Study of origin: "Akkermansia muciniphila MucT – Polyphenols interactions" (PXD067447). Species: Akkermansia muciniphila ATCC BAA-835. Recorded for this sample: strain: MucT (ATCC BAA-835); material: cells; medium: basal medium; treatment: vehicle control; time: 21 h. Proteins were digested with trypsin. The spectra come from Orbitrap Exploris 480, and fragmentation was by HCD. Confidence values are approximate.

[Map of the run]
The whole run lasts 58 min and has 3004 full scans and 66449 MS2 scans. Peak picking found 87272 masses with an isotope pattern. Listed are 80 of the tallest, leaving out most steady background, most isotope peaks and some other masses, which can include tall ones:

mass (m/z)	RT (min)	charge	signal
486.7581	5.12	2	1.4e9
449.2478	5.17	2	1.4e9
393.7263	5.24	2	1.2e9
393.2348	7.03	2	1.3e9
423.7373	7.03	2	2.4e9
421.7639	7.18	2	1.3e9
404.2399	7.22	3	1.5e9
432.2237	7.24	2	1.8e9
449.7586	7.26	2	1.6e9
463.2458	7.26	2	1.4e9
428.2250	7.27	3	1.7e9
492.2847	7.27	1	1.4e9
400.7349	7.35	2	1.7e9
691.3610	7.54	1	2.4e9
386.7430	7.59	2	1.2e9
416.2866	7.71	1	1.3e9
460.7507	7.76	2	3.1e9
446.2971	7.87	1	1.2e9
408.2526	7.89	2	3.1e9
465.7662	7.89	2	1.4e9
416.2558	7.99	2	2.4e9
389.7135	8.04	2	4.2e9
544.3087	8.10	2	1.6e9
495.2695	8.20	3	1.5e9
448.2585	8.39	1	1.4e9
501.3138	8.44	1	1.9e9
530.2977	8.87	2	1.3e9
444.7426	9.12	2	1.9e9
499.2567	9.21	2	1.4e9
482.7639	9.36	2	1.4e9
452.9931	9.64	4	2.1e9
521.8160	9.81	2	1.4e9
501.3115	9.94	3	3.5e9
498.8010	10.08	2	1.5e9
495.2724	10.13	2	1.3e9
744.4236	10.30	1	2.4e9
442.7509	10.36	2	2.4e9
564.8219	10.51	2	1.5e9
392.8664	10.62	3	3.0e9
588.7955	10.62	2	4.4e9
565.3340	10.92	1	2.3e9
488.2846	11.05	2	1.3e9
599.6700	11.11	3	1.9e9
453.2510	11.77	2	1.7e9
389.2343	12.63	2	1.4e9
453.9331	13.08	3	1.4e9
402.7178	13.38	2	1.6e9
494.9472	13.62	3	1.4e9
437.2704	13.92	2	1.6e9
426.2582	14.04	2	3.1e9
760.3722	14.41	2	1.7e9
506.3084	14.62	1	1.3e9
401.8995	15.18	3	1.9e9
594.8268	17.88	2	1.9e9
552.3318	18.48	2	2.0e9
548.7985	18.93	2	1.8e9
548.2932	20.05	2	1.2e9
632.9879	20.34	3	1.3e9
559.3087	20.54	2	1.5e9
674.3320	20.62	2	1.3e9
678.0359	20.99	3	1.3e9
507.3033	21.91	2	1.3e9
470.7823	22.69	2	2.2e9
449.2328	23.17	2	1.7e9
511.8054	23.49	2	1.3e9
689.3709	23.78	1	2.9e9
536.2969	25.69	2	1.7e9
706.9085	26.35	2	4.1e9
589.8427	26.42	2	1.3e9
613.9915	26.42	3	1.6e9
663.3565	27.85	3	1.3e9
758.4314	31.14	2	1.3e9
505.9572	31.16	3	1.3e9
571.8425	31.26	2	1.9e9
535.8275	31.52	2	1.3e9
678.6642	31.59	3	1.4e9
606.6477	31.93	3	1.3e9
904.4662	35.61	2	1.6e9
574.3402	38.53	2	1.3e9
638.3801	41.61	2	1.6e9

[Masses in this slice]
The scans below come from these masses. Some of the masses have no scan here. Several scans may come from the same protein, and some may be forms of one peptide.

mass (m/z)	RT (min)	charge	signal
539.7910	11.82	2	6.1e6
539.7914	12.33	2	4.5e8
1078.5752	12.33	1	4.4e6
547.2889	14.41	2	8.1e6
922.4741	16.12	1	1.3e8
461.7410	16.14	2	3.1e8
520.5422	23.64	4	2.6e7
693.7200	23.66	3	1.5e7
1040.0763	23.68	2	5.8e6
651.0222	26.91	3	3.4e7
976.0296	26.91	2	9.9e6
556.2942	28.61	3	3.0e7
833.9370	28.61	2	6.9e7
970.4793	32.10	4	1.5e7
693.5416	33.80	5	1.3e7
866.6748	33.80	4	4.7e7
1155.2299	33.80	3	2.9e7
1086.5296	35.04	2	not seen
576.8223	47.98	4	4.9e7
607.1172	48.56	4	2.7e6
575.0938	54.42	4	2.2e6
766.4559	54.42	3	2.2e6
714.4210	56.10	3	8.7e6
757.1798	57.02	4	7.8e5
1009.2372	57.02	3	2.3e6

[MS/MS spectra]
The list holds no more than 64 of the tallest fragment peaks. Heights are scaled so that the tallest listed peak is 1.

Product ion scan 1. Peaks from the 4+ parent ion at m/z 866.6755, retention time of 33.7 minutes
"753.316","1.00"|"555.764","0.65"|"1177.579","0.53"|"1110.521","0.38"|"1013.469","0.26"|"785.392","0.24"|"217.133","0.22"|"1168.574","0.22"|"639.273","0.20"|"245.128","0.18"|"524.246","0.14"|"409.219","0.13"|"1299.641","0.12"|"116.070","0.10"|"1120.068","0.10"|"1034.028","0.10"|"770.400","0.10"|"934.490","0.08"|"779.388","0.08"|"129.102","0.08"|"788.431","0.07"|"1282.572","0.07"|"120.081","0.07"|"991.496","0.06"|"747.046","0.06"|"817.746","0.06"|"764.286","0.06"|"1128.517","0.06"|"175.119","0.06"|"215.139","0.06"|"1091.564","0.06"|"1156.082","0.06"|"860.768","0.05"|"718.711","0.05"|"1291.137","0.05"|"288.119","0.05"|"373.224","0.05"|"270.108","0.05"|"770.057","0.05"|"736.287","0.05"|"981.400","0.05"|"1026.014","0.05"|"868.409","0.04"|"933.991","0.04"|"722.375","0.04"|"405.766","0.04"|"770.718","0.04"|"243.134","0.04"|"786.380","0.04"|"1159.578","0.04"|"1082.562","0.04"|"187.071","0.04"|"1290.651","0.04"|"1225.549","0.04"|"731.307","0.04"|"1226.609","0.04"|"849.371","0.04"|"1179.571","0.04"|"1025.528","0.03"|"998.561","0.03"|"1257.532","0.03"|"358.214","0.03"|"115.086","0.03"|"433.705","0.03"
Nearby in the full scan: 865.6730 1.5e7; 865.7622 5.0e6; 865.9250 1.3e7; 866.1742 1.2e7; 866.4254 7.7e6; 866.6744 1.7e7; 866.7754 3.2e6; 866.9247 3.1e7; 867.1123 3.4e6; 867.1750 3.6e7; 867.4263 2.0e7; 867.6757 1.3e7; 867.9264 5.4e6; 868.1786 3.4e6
Sequence: EGTPFKKPIVEFSYKDDSLGDPFINDDYAR [firm, 99%]
Interpreted peaks: 753.316 (y6), 555.764 (y9²⁺), 1177.579 (b21²⁺), 1110.521 (y9), 1013.469 (y8), 785.392 (b21³⁺), 217.133 (internal PF-CO), 1168.574 (b21-H2O²⁺), 639.273 (y5), 245.128 (internal PF), 524.246 (y4), 409.219 (y3), 1299.641 (b23²⁺), 1120.068 (b20²⁺), 934.490 (b16²⁺+i), 788.431 (b7), 1282.572 (y11), 120.081 (imm. F), 991.496 (b17²⁺), 747.046 (b20³⁺), 817.746 (b22³⁺), 175.119 (y1), 1091.564 (b19²⁺), 1291.137 (b23-NH3²⁺), 288.119 (b3), 373.224 (internal PFK), 270.108 (b3-H2O), 736.287 (y6-NH3), 1026.014 (b18-H2O²⁺), 933.991 (b16²⁺), 722.375 (b13-NH3²⁺), 1082.562 (b19-H2O²⁺), 187.071 (b2), 1225.549 (y10), 849.371 (y7-NH3), 998.561 (b9), 358.214 (internal PFI), 433.705 (y7²⁺)

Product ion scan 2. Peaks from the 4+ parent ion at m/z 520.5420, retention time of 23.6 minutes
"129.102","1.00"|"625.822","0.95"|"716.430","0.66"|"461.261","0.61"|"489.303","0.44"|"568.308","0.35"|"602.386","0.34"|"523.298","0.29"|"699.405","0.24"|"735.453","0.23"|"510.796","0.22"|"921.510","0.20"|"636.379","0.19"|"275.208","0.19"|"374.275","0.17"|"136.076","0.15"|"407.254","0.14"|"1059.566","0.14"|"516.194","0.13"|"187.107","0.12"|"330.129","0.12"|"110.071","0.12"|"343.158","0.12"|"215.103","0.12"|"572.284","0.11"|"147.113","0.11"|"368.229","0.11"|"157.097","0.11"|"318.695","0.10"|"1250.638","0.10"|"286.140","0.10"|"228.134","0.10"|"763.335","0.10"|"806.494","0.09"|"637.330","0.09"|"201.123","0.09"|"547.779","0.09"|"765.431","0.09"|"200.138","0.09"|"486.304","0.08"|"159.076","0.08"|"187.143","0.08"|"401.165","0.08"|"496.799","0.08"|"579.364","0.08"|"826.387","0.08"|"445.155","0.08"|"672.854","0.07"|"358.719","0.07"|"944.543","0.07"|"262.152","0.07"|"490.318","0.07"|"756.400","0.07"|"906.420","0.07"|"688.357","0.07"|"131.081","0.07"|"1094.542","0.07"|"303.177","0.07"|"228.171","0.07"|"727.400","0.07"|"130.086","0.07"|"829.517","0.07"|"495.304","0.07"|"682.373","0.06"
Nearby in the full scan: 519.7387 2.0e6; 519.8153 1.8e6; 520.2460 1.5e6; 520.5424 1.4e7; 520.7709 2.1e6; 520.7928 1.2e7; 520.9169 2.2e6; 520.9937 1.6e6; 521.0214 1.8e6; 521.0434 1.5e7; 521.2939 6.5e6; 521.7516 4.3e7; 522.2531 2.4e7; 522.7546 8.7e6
Sequence: GVKTHLVADVDDINIDVKK [firm, 99%]
Interpreted peaks: 129.102 (a2), 625.822 (b12²⁺), 716.430 (y6), 461.261 (b9²⁺), 489.303 (y4), 568.308 (b11²⁺), 602.386 (y5), 523.298 (b5), 699.405 (y6-NH3), 735.453 (b7), 510.796 (b10²⁺), 921.510 (b9), 636.379 (b6), 275.208 (y2), 374.275 (y3), 1059.566 (y9), 187.107 (internal DV-CO), 330.129 (internal DVD), 110.071 (imm. H), 343.158 (internal DIN), 215.103 (internal DV), 147.113 (y1), 368.229 (b7²⁺), 157.097 (b2), 318.695 (b6²⁺), 1250.638 (b12), 286.140 (internal VAD), 228.134 (internal IN), 806.494 (b8), 637.330 (y11²⁺), 200.138 (internal IN-CO), 401.165 (internal ADVD), 445.155 (internal DVDD), 672.854 (y12²⁺), 358.719 (y6²⁺), 944.543 (y8), 262.152 (b5²⁺), 228.171 (internal VK), 130.086 (y1-NH3), 829.517 (y7), 495.304 (a5)

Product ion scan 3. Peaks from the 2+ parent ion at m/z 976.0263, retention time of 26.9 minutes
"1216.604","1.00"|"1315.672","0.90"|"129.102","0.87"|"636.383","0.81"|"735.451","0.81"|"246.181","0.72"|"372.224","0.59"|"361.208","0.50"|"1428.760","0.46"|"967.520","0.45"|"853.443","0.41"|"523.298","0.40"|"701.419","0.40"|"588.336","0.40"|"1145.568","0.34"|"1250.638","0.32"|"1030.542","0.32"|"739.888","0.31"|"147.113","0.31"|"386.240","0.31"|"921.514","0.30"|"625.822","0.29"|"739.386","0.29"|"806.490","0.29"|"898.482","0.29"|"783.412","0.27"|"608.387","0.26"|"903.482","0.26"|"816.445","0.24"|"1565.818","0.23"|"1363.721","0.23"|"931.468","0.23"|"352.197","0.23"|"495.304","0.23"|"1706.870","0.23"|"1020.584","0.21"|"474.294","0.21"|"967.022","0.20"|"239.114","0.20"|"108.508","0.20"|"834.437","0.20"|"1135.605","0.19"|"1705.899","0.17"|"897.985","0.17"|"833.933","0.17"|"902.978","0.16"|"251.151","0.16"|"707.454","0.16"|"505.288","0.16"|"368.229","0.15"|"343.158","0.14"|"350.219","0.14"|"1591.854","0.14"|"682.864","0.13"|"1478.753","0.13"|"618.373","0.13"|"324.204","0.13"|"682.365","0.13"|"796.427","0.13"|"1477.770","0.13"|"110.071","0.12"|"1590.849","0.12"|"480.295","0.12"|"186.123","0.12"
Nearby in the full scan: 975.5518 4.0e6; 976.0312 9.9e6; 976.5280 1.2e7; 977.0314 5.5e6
Relative to scan 2, the neutral mass is about 128.10 Da lighter. Recurring here: scan 2's b5, b6, b7, b8, b9, b12, b12²⁺ and y1. Moved by the same mass: that scan's y3 to 246.181 (y2 here), y4 to 361.208 (y3 here), y5 to 474.294 (y4 here), y6 to 588.336 (y5 here), y7 to 701.419 (y6 here).
Sequence: GVKTHLVADVDDINIDVK [firm, 99%]
Interpreted peaks: 1216.604 (y11), 1315.672 (y12), 129.102 (a2), 636.383 (b6), 735.451 (b7), 246.181 (y2), 361.208 (y3), 1428.760 (y13), 967.520 (p-NH3²⁺), 853.443 (b16²⁺), 523.298 (b5), 701.419 (y6), 588.336 (y5), 1145.568 (y10), 1250.638 (b12), 1030.542 (y9), 739.888 (b14²⁺+i), 147.113 (y1), 386.240 (b4), 921.514 (b9), 625.822 (b12²⁺), 739.386 (b14²⁺), 806.490 (b8), 898.482 (y16²⁺+i), 783.412 (y14²⁺), 608.387 (a6), 903.482 (b17²⁺+i), 816.445 (y7), 1565.818 (y14), 1363.721 (b13), 931.468 (y8), 352.197 (internal THL), 495.304 (a5), 1020.584 (b10), 474.294 (y4), 967.022 (p-H2O²⁺), 239.114 (internal TH), 834.437 (y15²⁺+i), 1135.605 (b11), 897.985 (y16²⁺), 833.933 (y15²⁺), 902.978 (b17²⁺), 251.151 (internal HL), 707.454 (a7), 505.288 (b5-H2O), 368.229 (b4-H2O), 343.158 (internal DIN), 350.219 (internal HLV), 1591.854 (b15+i), 682.864 (b13²⁺+i), 618.373 (b6-H2O), 682.365 (b13²⁺), 1477.770 (b14), 110.071 (imm. H), 1590.849 (b15), 480.295 (internal KTHL)

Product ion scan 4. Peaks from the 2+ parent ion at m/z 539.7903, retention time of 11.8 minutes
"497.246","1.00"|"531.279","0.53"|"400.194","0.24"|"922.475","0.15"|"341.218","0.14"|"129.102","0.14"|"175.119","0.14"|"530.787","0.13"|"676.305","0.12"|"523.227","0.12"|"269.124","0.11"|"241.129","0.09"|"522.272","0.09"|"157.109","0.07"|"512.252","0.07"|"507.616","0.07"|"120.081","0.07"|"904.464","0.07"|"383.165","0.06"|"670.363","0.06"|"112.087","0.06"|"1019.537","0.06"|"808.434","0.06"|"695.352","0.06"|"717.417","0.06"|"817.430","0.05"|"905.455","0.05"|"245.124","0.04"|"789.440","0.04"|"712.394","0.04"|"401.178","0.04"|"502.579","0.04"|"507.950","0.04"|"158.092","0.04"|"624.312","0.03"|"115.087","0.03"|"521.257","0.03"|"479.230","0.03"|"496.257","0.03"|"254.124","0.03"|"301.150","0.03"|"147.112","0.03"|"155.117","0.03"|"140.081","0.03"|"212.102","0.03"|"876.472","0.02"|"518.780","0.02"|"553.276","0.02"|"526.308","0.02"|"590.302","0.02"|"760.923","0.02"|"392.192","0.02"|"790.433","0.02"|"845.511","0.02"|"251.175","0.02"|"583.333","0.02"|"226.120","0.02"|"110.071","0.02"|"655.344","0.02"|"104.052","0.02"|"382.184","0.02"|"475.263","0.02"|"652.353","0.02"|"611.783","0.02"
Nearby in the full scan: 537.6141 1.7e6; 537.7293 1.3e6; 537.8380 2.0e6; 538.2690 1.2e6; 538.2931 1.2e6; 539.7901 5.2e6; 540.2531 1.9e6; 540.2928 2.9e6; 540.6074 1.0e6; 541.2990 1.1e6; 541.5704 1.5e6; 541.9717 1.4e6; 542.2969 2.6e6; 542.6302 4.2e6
Sequence: RNIAAGSFSR [firm, 99%]
Interpreted peaks: 531.279 (p-NH3²⁺), 922.475 (y9), 175.119 (y1), 530.787 (p-H2O²⁺), 157.109 (y1-H2O), 120.081 (imm. F), 904.464 (b9), 670.363 (b7), 112.087 (imm. R-NH3), 808.434 (y8), 695.352 (y7), 817.430 (b8), 905.455 (y9-NH3), 245.124 (y2-NH3), 789.440 (a8), 158.092 (y1-NH3), 624.312 (y6), 479.230 (y4-NH3), 496.257 (y4), 254.124 (b2-NH3), 876.472 (a9), 553.276 (y5), 526.308 (b5), 392.192 (y3-NH3), 790.433 (y8-H2O), 583.333 (b6), 652.353 (b7-H2O)

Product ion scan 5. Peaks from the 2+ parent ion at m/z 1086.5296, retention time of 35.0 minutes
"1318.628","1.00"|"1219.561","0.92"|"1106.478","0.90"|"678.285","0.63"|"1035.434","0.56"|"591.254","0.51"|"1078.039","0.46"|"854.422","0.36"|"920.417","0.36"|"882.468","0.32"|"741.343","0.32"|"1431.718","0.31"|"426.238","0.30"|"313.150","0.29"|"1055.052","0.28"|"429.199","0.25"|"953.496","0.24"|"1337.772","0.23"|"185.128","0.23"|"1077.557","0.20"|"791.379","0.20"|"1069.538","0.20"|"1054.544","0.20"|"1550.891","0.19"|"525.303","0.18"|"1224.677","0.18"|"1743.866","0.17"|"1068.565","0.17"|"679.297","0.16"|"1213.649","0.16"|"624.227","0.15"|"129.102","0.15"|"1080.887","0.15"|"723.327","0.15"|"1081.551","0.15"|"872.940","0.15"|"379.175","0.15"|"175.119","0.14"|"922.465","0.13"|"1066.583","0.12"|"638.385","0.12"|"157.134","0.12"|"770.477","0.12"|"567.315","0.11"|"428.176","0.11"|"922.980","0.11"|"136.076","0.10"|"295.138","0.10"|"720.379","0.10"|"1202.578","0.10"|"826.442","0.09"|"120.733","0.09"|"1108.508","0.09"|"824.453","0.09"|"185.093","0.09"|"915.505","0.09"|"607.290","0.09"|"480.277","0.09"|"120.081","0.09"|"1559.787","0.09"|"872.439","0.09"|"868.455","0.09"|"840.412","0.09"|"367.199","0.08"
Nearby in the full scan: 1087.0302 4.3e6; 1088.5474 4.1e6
Sequence: LAEDPSQIVLADEISPDTCR [firm, 99%]
Interpreted peaks: 1318.628 (y12), 1219.561 (y11), 1106.478 (y10), 678.285 (y6), 1035.434 (y9), 591.254 (y5), 854.422 (b8), 920.417 (y8), 741.343 (b7), 1431.718 (y13), 426.238 (internal PSQI), 313.150 (internal PSQ), 429.199 (b4), 953.496 (b9), 185.128 (b2), 791.379 (y7), 525.303 (internal PSQIV), 1743.866 (y16), 723.327 (b7-H2O), 872.940 (y16²⁺+i), 379.175 (y3), 175.119 (y1), 1066.583 (b10), 638.385 (internal PSQIVL), 157.134 (a2), 428.176 (internal DPSQ), 295.138 (internal PSQ-H2O), 185.093 (internal PS), 1559.787 (y14), 872.439 (y16²⁺)

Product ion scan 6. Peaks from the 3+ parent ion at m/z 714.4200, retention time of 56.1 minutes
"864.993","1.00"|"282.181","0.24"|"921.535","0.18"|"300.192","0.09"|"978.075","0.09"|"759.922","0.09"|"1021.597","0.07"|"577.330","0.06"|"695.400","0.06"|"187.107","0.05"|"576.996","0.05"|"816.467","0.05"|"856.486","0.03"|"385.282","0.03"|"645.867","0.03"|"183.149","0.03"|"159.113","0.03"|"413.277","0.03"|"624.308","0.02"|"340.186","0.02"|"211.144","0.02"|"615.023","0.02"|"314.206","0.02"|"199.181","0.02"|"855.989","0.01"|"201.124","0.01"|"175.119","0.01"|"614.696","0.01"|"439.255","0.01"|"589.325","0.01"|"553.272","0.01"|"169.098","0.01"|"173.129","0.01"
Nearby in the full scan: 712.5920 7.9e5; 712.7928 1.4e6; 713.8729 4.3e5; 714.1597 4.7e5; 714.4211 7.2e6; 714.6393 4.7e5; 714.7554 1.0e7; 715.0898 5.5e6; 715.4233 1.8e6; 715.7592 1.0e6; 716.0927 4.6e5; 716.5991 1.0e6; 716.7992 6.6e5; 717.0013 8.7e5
Compared with scan 4, this peptide measures about 1062.67 Da heavier. The peaks in common include that scan's y1, y5 and y6.
Sequence: VSILPLEVIVRNIAAGSFSR [firm, 99%]
Interpreted peaks: 864.993 (y16²⁺), 282.181 (b3-H2O), 921.535 (y17²⁺), 300.192 (b3), 978.075 (y18²⁺), 759.922 (y14²⁺), 1021.597 (y19²⁺), 695.400 (y13²⁺), 187.107 (b2), 816.467 (y15²⁺), 856.486 (y16-NH3²⁺), 385.282 (a4), 645.867 (y12²⁺), 183.149 (internal LP-CO), 159.113 (a2), 413.277 (b4), 624.308 (y6), 340.186 (internal PLE), 211.144 (internal LP), 314.206 (internal SIL), 855.989 (y16-H2O²⁺), 201.124 (internal SI), 175.119 (y1), 439.255 (internal PLEV), 589.325 (y11²⁺), 553.272 (y5), 169.098 (b2-H2O), 173.129 (internal SI-CO)

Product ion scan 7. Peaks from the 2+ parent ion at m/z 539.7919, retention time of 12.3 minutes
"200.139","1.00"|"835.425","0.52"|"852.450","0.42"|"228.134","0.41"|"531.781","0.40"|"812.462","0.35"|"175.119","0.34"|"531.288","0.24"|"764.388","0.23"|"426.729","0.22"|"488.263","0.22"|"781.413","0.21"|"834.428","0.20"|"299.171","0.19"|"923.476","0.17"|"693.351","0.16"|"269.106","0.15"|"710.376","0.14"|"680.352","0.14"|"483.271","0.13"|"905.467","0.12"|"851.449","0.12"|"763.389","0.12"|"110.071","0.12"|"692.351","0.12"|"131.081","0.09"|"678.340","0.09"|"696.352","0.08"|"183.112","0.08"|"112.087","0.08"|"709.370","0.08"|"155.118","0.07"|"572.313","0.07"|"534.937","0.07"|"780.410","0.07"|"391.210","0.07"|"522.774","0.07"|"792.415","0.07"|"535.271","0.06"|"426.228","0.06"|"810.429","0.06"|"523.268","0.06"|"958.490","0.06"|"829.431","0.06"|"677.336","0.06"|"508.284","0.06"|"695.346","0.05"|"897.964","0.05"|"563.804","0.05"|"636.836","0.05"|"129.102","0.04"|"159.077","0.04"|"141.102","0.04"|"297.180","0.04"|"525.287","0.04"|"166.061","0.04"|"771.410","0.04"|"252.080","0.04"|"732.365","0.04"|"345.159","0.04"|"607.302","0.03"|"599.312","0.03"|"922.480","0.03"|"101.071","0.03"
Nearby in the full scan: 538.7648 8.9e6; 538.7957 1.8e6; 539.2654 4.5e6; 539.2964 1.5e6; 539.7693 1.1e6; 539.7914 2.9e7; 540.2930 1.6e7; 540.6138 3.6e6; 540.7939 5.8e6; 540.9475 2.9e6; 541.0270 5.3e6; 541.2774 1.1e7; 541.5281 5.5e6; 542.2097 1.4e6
Sequence: NIAAGSFSRR [good, 90%]
Interpreted peaks: 200.139 (a2), 228.134 (b2), 175.119 (y1), 834.428 (y8-NH3), 299.171 (b3), 851.449 (y8), 763.389 (y7-NH3), 692.351 (y6-NH3), 112.087 (imm. R-NH3), 709.370 (y6), 780.410 (y7), 391.210 (internal FSR), 426.228 (y8²⁺)

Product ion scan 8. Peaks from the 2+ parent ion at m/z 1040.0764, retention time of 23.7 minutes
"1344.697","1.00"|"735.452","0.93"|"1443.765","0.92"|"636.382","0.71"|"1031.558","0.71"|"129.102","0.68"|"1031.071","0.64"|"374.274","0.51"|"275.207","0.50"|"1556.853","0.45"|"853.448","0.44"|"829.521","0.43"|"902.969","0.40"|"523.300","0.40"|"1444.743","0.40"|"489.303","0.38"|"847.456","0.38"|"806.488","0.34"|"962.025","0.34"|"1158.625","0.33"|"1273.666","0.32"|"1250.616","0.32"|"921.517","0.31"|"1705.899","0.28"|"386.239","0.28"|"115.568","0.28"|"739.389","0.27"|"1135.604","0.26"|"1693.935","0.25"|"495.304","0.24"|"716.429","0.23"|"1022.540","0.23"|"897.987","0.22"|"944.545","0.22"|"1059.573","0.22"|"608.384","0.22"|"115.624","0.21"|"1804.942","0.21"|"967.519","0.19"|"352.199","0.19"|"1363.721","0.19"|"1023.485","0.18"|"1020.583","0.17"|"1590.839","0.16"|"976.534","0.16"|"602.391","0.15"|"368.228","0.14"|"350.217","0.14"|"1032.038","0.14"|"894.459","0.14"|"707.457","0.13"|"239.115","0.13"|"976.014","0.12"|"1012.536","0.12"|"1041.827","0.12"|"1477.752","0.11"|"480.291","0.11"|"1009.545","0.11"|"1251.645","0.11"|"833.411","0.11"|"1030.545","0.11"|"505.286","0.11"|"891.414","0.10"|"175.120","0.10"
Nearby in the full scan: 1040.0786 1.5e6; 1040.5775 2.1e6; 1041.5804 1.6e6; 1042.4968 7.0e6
Same neutral mass as scan 2, in a different charge state and at about the same time. Shared peaks include that scan's y2, y3, y4, y5, y6, y7, y8 and y9.
Sequence: GVKTHLVADVDDINIDVKK [firm, 99%]
Interpreted peaks: 1344.697 (y12), 735.452 (b7), 1443.765 (y13), 636.382 (b6), 1031.558 (p-NH3²⁺), 129.102 (a2), 1031.071 (p-H2O²⁺), 374.274 (y3), 275.207 (y2), 1556.853 (y14), 853.448 (b16²⁺), 829.521 (y7), 902.969 (b17²⁺), 523.300 (b5), 489.303 (y4), 847.456 (y15²⁺), 806.488 (b8), 962.025 (y17²⁺), 1158.625 (y10), 1273.666 (y11), 1250.616 (b12), 921.517 (b9), 1705.899 (b16), 386.239 (b4), 739.389 (b14²⁺), 1135.604 (b11), 1693.935 (y15), 495.304 (a5), 716.429 (y6), 897.987 (y16²⁺), 944.545 (y8), 1059.573 (y9), 608.384 (a6), 1804.942 (b17), 352.199 (internal THL), 1363.721 (b13), 1020.583 (b10), 1590.839 (b15), 602.391 (y5), 368.228 (b4-H2O), 350.217 (internal HLV), 894.459 (b17-NH3²⁺), 707.457 (a7), 239.115 (internal TH), 1477.752 (b14), 480.291 (internal KTHL), 505.286 (b5-H2O)

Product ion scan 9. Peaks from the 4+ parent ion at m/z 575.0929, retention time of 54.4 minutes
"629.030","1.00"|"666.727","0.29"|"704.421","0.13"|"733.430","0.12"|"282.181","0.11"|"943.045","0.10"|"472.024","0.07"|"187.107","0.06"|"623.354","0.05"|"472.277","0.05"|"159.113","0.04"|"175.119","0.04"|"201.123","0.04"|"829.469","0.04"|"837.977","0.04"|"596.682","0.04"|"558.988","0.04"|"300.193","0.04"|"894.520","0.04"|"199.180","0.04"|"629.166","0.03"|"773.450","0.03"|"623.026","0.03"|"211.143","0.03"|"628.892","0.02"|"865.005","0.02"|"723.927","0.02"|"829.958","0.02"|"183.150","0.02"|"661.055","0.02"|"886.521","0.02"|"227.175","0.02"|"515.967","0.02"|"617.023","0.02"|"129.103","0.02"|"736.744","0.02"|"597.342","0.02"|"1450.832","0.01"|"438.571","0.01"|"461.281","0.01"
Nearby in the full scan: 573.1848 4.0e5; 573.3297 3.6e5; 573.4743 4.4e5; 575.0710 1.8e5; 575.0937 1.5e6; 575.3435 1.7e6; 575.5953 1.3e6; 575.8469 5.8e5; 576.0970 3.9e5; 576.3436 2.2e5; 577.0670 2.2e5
Compared with scan 6, the neutral mass is about 156.10 Da heavier. The peaks in common include scan 6's b2, b3 and y1. Moved by the same mass, divided by the ion's charge: scan 6's y12²⁺ to 723.927 (y13²⁺ here), y13²⁺ to 773.450 (y14²⁺ here), y14²⁺ to 837.977 (y15²⁺ here), y15²⁺ to 894.520 (y16²⁺ here), y16²⁺ to 943.045 (y17²⁺ here).
Sequence: VSILPLEVIVRNIAAGSFSRR [good, 90%]
Interpreted peaks: 629.030 (y17³⁺), 666.727 (y18³⁺), 704.421 (y19³⁺), 733.430 (y20³⁺), 282.181 (b3-H2O), 943.045 (y17²⁺), 187.107 (b2), 159.113 (a2), 175.119 (y1), 201.123 (internal SI), 829.469 (y15-NH3²⁺), 837.977 (y15²⁺), 596.682 (y16³⁺), 558.988 (y15³⁺), 300.193 (b3), 894.520 (y16²⁺), 199.180 (internal IL-CO), 773.450 (y14²⁺), 211.143 (internal LP), 723.927 (y13²⁺), 183.150 (internal LP-CO), 227.175 (internal IL), 515.967 (y14³⁺)

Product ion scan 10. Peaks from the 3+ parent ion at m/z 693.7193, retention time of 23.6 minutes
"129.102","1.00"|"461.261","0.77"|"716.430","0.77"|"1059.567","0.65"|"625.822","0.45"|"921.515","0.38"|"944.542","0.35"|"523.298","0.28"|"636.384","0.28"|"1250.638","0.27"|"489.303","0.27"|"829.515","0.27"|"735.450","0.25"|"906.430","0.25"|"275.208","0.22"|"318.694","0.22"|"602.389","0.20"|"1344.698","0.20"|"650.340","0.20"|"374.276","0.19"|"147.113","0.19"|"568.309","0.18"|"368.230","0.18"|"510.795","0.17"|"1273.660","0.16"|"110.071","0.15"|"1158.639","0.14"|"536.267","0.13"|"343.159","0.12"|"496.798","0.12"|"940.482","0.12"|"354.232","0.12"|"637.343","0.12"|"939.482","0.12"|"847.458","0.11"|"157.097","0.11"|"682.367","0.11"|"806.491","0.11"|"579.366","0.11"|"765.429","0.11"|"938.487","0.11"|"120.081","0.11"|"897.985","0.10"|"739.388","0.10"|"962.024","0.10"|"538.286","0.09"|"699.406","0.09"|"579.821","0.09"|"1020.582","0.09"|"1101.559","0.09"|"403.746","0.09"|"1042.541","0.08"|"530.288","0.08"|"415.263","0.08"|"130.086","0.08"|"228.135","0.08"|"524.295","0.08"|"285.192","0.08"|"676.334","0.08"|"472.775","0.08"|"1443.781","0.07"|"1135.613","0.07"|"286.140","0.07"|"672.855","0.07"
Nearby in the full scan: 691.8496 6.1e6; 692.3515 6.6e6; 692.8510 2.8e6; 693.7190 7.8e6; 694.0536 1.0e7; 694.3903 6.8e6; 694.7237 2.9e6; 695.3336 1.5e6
The same neutral mass as scan 8, at another charge and at about the same time. Shared peaks include that scan's y9, y10, y11, y12, y13, y15²⁺, y16²⁺ and y17²⁺.
Sequence: GVKTHLVADVDDINIDVKK [firm, 99%]
Interpreted peaks: 129.102 (a2), 461.261 (b9²⁺), 716.430 (y6), 1059.567 (y9), 625.822 (b12²⁺), 921.515 (b9), 944.542 (y8), 523.298 (b5), 636.384 (b6), 1250.638 (b12), 489.303 (y4), 829.515 (y7), 735.450 (b7), 275.208 (y2), 318.694 (b6²⁺), 602.389 (y5), 1344.698 (y12), 374.276 (y3), 147.113 (y1), 568.309 (b11²⁺), 368.230 (b7²⁺), 510.795 (b10²⁺), 1273.660 (y11), 110.071 (imm. H), 1158.639 (y10), 343.159 (internal DIN), 847.458 (y15²⁺), 157.097 (b2), 682.367 (b13²⁺), 806.491 (b8), 897.985 (y16²⁺), 739.388 (b14²⁺), 962.024 (y17²⁺), 699.406 (y6-NH3), 579.821 (y10²⁺), 1020.582 (b10), 403.746 (b8²⁺), 1042.541 (y9-NH3), 530.288 (y9²⁺), 415.263 (y7²⁺), 130.086 (y1-NH3), 228.135 (internal IN), 285.192 (b3), 472.775 (y8²⁺), 1443.781 (y13), 1135.613 (b11), 286.140 (internal VAD), 672.855 (y12²⁺)

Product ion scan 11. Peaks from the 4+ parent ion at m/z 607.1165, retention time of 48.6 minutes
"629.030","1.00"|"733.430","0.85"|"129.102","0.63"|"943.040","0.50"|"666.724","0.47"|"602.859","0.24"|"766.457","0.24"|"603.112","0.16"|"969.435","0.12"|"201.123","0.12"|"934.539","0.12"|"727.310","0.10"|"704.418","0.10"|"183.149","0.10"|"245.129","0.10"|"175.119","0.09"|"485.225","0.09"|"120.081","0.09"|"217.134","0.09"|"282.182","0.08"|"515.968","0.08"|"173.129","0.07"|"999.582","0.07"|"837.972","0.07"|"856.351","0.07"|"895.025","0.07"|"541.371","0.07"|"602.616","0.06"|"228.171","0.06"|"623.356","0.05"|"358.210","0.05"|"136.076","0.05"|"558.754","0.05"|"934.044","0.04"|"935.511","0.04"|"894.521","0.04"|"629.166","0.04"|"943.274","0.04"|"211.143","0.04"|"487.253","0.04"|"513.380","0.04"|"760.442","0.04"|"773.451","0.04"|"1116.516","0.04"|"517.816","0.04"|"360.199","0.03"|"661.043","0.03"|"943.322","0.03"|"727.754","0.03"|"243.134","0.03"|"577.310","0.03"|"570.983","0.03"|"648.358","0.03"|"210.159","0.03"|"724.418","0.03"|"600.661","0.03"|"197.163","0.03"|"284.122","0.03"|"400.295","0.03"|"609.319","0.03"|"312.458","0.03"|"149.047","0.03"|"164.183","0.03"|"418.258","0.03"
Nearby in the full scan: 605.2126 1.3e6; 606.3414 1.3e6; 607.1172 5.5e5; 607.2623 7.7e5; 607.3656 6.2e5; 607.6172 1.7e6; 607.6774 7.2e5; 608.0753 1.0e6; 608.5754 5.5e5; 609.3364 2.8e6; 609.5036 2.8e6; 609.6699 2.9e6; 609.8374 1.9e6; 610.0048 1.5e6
Against scan 9, the neutral mass is about 128.09 Da heavier. Shared peaks include scan 9's y14³⁺, y15²⁺, y16²⁺, y17²⁺, y17³⁺, y18³⁺, y19³⁺ and y20³⁺.
Sequence: KVSILPLEVIVRNIAAGSFSRR [firm, 99%]
Interpreted peaks: 629.030 (y17³⁺), 733.430 (y20³⁺), 943.040 (y17²⁺), 666.724 (y18³⁺), 602.859 (p-NH3⁴⁺), 766.457 (y21³⁺), 603.112 (p-NH3⁴⁺+i), 201.123 (internal SI), 934.539 (y17-NH3²⁺), 704.418 (y19³⁺), 175.119 (y1), 120.081 (imm. F), 515.968 (y14³⁺), 173.129 (internal SI-CO), 999.582 (y18²⁺), 837.972 (y15²⁺), 895.025 (y16²⁺+i), 541.371 (b5), 602.616 (p-H2O⁴⁺), 228.171 (b2), 934.044 (y17-H2O²⁺), 894.521 (y16²⁺), 211.143 (b2-NH3), 513.380 (a5), 773.451 (y14²⁺), 360.199 (y10³⁺), 243.134 (internal LE), 210.159 (b2-H2O)

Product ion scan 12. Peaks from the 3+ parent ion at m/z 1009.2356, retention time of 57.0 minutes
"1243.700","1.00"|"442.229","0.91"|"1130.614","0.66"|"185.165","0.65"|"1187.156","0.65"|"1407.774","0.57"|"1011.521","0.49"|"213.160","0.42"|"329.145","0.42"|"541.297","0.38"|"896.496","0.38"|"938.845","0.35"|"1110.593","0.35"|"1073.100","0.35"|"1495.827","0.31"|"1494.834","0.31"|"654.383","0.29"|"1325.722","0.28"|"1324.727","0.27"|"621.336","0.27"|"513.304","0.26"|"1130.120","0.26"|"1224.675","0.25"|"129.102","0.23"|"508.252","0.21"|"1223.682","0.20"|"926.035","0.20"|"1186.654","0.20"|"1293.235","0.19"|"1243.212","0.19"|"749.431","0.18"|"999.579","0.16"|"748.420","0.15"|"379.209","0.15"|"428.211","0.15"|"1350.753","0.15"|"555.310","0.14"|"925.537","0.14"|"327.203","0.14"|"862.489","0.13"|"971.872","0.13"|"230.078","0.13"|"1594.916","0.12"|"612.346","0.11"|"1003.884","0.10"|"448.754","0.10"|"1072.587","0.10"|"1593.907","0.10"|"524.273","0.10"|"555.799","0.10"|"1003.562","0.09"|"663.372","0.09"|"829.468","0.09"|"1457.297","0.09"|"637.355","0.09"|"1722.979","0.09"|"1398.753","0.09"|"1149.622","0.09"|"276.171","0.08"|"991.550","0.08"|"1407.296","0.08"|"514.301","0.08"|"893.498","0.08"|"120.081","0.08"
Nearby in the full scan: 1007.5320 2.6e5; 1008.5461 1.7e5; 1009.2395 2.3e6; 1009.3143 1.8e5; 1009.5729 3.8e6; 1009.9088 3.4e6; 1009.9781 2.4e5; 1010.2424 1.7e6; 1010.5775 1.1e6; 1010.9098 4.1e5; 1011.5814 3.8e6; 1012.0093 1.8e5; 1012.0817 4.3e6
Sequence: IVNDVLIDFFKQVGLTLVDFKIEFGR [firm, 99%]
Interpreted peaks: 442.229 (b4), 1130.614 (b20-NH3²⁺), 185.165 (a2), 1011.521 (y8), 213.160 (b2), 329.145 (internal VND), 541.297 (b5), 896.496 (y7), 1110.593 (y9), 1495.827 (y13+i), 1494.834 (y13), 654.383 (b6), 1325.722 (y11+i), 1324.727 (y11), 621.336 (y5), 513.304 (a5), 1130.120 (y19²⁺), 508.252 (y4), 1223.682 (y10), 926.035 (y16²⁺+i), 1186.654 (y20²⁺), 1243.212 (y21²⁺), 749.431 (y6), 999.579 (b18-NH3²⁺), 379.209 (y3), 925.537 (y16²⁺), 327.203 (b3), 230.078 (internal ND), 1594.916 (y14+i), 612.346 (y10²⁺), 448.754 (y7²⁺), 1072.587 (y18²⁺), 1593.907 (y14), 524.273 (b5-NH3), 555.799 (y9²⁺), 1003.562 (p-NH3³⁺), 637.355 (b6-NH3), 1398.753 (y24-NH3²⁺), 276.171 (internal FK), 893.498 (b16-NH3²⁺), 120.081 (imm. F)

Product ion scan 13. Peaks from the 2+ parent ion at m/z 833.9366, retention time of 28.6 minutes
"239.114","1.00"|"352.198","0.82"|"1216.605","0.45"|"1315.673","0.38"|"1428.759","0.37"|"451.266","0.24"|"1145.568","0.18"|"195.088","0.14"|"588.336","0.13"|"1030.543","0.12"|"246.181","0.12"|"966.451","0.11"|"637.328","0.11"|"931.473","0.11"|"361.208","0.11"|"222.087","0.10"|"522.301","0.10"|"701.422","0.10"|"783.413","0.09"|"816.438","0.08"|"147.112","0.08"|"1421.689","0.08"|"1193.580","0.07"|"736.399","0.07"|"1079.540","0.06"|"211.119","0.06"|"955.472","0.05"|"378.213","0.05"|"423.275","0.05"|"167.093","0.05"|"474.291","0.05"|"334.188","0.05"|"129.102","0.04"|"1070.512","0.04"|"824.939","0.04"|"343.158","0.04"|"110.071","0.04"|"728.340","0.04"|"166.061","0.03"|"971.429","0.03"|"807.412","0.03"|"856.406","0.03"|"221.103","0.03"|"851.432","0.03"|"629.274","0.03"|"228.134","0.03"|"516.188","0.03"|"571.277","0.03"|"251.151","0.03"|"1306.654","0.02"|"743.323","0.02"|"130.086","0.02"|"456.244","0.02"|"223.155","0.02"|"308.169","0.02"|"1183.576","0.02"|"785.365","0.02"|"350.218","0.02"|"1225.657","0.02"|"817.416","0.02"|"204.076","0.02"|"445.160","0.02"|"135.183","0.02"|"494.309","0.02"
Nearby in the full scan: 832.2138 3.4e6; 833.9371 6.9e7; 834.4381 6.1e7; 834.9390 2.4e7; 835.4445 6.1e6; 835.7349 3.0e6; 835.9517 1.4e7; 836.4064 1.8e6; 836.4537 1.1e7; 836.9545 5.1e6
Against scan 3, this peptide measures about 284.18 Da lighter. Recurring here: that scan's y7, y8, y9, y10, y11, y12, y13 and y14²⁺. Shifted by that mass: scan 3's b5 to 239.114 (b2 here), b6 to 352.198 (b3 here), b7 to 451.266 (b4 here), b8 to 522.301 (b5 here), b9 to 637.328 (b6 here).
Sequence: THLVADVDDINIDVK [firm, 99%]
Interpreted peaks: 239.114 (b2), 352.198 (b3), 1216.605 (y11), 1315.673 (y12), 1428.759 (y13), 451.266 (b4), 1145.568 (y10), 588.336 (y5), 1030.543 (y9), 246.181 (y2), 966.451 (b9), 637.328 (b6), 931.473 (y8), 361.208 (y3), 522.301 (b5), 701.422 (y6), 783.413 (y14²⁺), 816.438 (y7), 147.112 (y1), 1421.689 (b13), 1193.580 (b11), 736.399 (b7), 1079.540 (b10), 211.119 (a2), 474.291 (y4), 334.188 (b3-H2O), 129.102 (y1-H2O), 343.158 (internal DIN), 110.071 (imm. H), 221.103 (b2-H2O), 851.432 (b8), 228.134 (internal IN), 251.151 (internal HL), 1306.654 (b12), 130.086 (y1-NH3), 456.244 (internal DINI), 223.155 (internal HL-CO), 350.218 (internal HLV), 494.309 (a5)

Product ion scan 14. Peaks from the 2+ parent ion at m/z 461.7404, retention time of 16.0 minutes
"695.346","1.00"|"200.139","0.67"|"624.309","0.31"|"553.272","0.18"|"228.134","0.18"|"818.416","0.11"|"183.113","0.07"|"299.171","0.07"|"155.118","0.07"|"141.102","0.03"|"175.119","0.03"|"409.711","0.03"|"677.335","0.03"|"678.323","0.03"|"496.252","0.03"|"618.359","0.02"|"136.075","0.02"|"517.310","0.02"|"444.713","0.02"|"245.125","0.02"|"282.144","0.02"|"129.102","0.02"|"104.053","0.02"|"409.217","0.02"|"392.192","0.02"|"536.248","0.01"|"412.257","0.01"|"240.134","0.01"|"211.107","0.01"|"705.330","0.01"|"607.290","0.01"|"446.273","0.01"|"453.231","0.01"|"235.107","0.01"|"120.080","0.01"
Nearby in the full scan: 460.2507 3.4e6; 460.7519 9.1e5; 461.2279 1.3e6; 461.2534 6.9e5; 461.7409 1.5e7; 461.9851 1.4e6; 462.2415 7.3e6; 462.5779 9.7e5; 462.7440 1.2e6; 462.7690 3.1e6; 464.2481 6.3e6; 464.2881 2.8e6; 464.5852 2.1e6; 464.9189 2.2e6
Against scan 4, this peptide measures about 156.10 Da lighter. Recurring here: scan 4's y1, y4, y5, y6 and y7.
Sequence: NIAAGSFSR [firm, 99%]
Interpreted peaks: 695.346 (y7), 200.139 (a2), 624.309 (y6), 553.272 (y5), 228.134 (b2), 299.171 (b3), 175.119 (y1), 677.335 (y7-H2O), 678.323 (y7-NH3), 496.252 (y4), 245.125 (y2-NH3), 282.144 (b3-NH3), 409.217 (y3), 392.192 (y3-NH3), 536.248 (y5-NH3), 211.107 (b2-NH3), 453.231 (p-NH3²⁺), 235.107 (internal SF), 120.080 (imm. F)

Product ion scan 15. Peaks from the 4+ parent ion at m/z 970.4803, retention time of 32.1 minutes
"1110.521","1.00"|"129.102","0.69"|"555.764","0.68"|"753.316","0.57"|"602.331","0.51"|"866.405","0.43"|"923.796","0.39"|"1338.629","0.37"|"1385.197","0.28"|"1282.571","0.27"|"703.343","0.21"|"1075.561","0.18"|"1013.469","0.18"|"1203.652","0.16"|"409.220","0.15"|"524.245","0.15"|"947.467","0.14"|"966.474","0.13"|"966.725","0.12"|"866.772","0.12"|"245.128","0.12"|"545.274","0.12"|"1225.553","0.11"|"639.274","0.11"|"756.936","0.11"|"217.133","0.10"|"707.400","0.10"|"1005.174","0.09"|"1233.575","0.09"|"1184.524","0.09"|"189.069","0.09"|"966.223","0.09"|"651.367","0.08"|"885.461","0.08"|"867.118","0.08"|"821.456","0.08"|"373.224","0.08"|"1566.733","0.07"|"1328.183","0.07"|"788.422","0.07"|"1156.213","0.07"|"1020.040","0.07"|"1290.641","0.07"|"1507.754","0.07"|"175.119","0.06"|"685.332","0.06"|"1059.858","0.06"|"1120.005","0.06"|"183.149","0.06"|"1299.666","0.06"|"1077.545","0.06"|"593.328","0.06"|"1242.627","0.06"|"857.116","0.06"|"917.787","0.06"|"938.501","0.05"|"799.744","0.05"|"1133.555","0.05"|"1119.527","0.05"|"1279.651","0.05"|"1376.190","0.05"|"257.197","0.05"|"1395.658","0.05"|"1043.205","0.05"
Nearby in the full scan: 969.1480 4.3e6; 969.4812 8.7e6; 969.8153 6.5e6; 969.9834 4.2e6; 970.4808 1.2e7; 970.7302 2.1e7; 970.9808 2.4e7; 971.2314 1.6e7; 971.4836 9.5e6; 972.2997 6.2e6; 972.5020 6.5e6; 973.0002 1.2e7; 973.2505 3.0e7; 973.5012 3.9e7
Compared with scan 1, the neutral mass is about 415.22 Da heavier. The peaks in common include that scan's y4, y5, y6, y8, y9, y9²⁺, y10 and y11. Moved by the same mass, divided by the ion's charge: scan 1's b3 to 703.343 (b7 here), b7 to 1203.652 (b11 here), b20³⁺ to 885.461 (b24³⁺ here), b21²⁺ to 1385.197 (b25²⁺ here), b21³⁺ to 923.796 (b25³⁺ here).
Sequence: MGVKEGTPFKKPIVEFSYKDDSLGDPFINDDYAR [firm, 99%]
Interpreted peaks: 1110.521 (y9), 555.764 (y9²⁺), 753.316 (y6), 602.331 (b11²⁺), 866.405 (y7), 923.796 (b25³⁺), 1338.629 (y23²⁺), 1385.197 (b25²⁺), 1282.571 (y11), 703.343 (b7), 1075.561 (b10), 1013.469 (y8), 1203.652 (b11), 409.220 (y3), 524.245 (y4), 947.467 (b9), 966.474 (p-NH3⁴⁺+i), 966.725 (p-NH3⁴⁺+2i), 245.128 (internal PF), 545.274 (b5), 1225.553 (y10), 639.274 (y5), 756.936 (b14²⁺), 217.133 (internal PF-CO), 707.400 (b13²⁺), 1005.174 (b27³⁺), 189.069 (b2), 966.223 (p-NH3⁴⁺), 885.461 (b24³⁺), 821.456 (b15²⁺), 373.224 (internal PFK), 1020.040 (b18²⁺), 175.119 (y1), 685.332 (b7-H2O), 593.328 (b11-H2O²⁺), 1242.627 (b22²⁺), 938.501 (b17²⁺), 799.744 (b21³⁺), 1376.190 (b25-H2O²⁺), 257.197 (internal KK), 1395.658 (y12)

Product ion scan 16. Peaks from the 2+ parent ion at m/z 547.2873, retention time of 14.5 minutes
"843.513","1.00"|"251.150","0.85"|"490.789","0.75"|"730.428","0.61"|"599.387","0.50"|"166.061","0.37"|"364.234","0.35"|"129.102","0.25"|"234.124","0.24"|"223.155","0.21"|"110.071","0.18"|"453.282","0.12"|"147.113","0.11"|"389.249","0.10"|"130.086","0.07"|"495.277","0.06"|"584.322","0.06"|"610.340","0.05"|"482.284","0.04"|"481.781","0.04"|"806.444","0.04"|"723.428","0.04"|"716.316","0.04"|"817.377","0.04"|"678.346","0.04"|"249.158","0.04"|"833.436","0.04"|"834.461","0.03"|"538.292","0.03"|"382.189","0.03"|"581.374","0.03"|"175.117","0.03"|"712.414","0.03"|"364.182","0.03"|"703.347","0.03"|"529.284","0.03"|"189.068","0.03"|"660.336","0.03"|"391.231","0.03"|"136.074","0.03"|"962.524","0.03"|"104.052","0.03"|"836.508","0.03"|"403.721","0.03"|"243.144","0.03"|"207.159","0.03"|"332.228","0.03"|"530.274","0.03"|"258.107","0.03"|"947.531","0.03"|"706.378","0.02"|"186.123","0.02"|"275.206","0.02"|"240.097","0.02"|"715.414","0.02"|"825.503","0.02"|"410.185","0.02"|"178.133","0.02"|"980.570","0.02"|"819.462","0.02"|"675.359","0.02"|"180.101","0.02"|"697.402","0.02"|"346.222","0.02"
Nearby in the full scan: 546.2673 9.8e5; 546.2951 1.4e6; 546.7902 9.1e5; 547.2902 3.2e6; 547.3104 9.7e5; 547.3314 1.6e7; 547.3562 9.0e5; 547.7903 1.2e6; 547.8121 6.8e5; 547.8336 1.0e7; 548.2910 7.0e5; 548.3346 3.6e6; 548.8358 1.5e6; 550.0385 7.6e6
Sequence: MGVKEGTPFK [good, 90%]
Interpreted peaks: 129.102 (y1-H2O), 147.113 (y1), 130.086 (y1-NH3), 806.444 (y7), 678.346 (y6), 538.292 (p-H2O²⁺), 703.347 (b7), 189.068 (b2), 660.336 (y6-H2O), 391.231 (y3), 962.524 (y9), 104.052 (imm. M), 403.721 (y7²⁺)
Probable co-eluting peptide: IHIMPIGGKK, 2+, precursor 547.33. Ions: 251.150 (b2), 275.206 (y2), 332.228 (y3), 364.234 (b3), 389.249 (y4), 495.277 (b4), 599.387 (y6), 730.428 (y7), 843.513 (y8), 980.570 (y9)

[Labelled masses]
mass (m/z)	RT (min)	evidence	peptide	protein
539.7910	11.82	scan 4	RNIAAGSFSR	purC
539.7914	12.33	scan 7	NIAAGSFSRR	purC
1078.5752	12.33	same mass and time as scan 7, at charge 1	NIAAGSFSRR	purC
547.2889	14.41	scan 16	MGVKEGTPFK	purC
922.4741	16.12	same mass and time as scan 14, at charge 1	NIAAGSFSR	purC
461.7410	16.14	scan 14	NIAAGSFSR	purC
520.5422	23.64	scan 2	GVKTHLVADVDDINIDVKK	purC
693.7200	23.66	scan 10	GVKTHLVADVDDINIDVKK	purC
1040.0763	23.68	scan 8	GVKTHLVADVDDINIDVKK	purC
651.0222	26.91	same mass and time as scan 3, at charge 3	GVKTHLVADVDDINIDVK	purC
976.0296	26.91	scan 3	GVKTHLVADVDDINIDVK	purC
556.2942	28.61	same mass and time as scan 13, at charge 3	THLVADVDDINIDVK	purC
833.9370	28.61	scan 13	THLVADVDDINIDVK	purC
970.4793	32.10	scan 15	MGVKEGTPFKKPIVEFSYKDDSLGDPFINDDYAR	purC
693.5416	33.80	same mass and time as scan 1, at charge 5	EGTPFKKPIVEFSYKDDSLGDPFINDDYAR	purC
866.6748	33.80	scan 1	EGTPFKKPIVEFSYKDDSLGDPFINDDYAR	purC
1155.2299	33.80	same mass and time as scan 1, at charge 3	EGTPFKKPIVEFSYKDDSLGDPFINDDYAR	purC
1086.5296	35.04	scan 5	LAEDPSQIVLADEISPDTCR	purC
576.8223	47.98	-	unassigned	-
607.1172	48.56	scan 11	KVSILPLEVIVRNIAAGSFSRR	purC
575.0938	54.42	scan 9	VSILPLEVIVRNIAAGSFSRR	purC
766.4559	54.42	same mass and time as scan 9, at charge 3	VSILPLEVIVRNIAAGSFSRR	purC
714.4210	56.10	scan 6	VSILPLEVIVRNIAAGSFSR	purC
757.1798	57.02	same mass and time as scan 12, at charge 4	IVNDVLIDFFKQVGLTLVDFKIEFGR	purC
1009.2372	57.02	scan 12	IVNDVLIDFFKQVGLTLVDFKIEFGR	purC

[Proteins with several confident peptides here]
- Scans 1, 2, 3, 4, 5, 6, 7, 8, 9, 10, 11, 12, 13, 14, 15 and 16: 14 peptides of Phosphoribosylaminoimidazole-succinocarboxamide synthase (purC, B2UP00). These scans cover residues 62-135 and 154-199 of its 236 residues.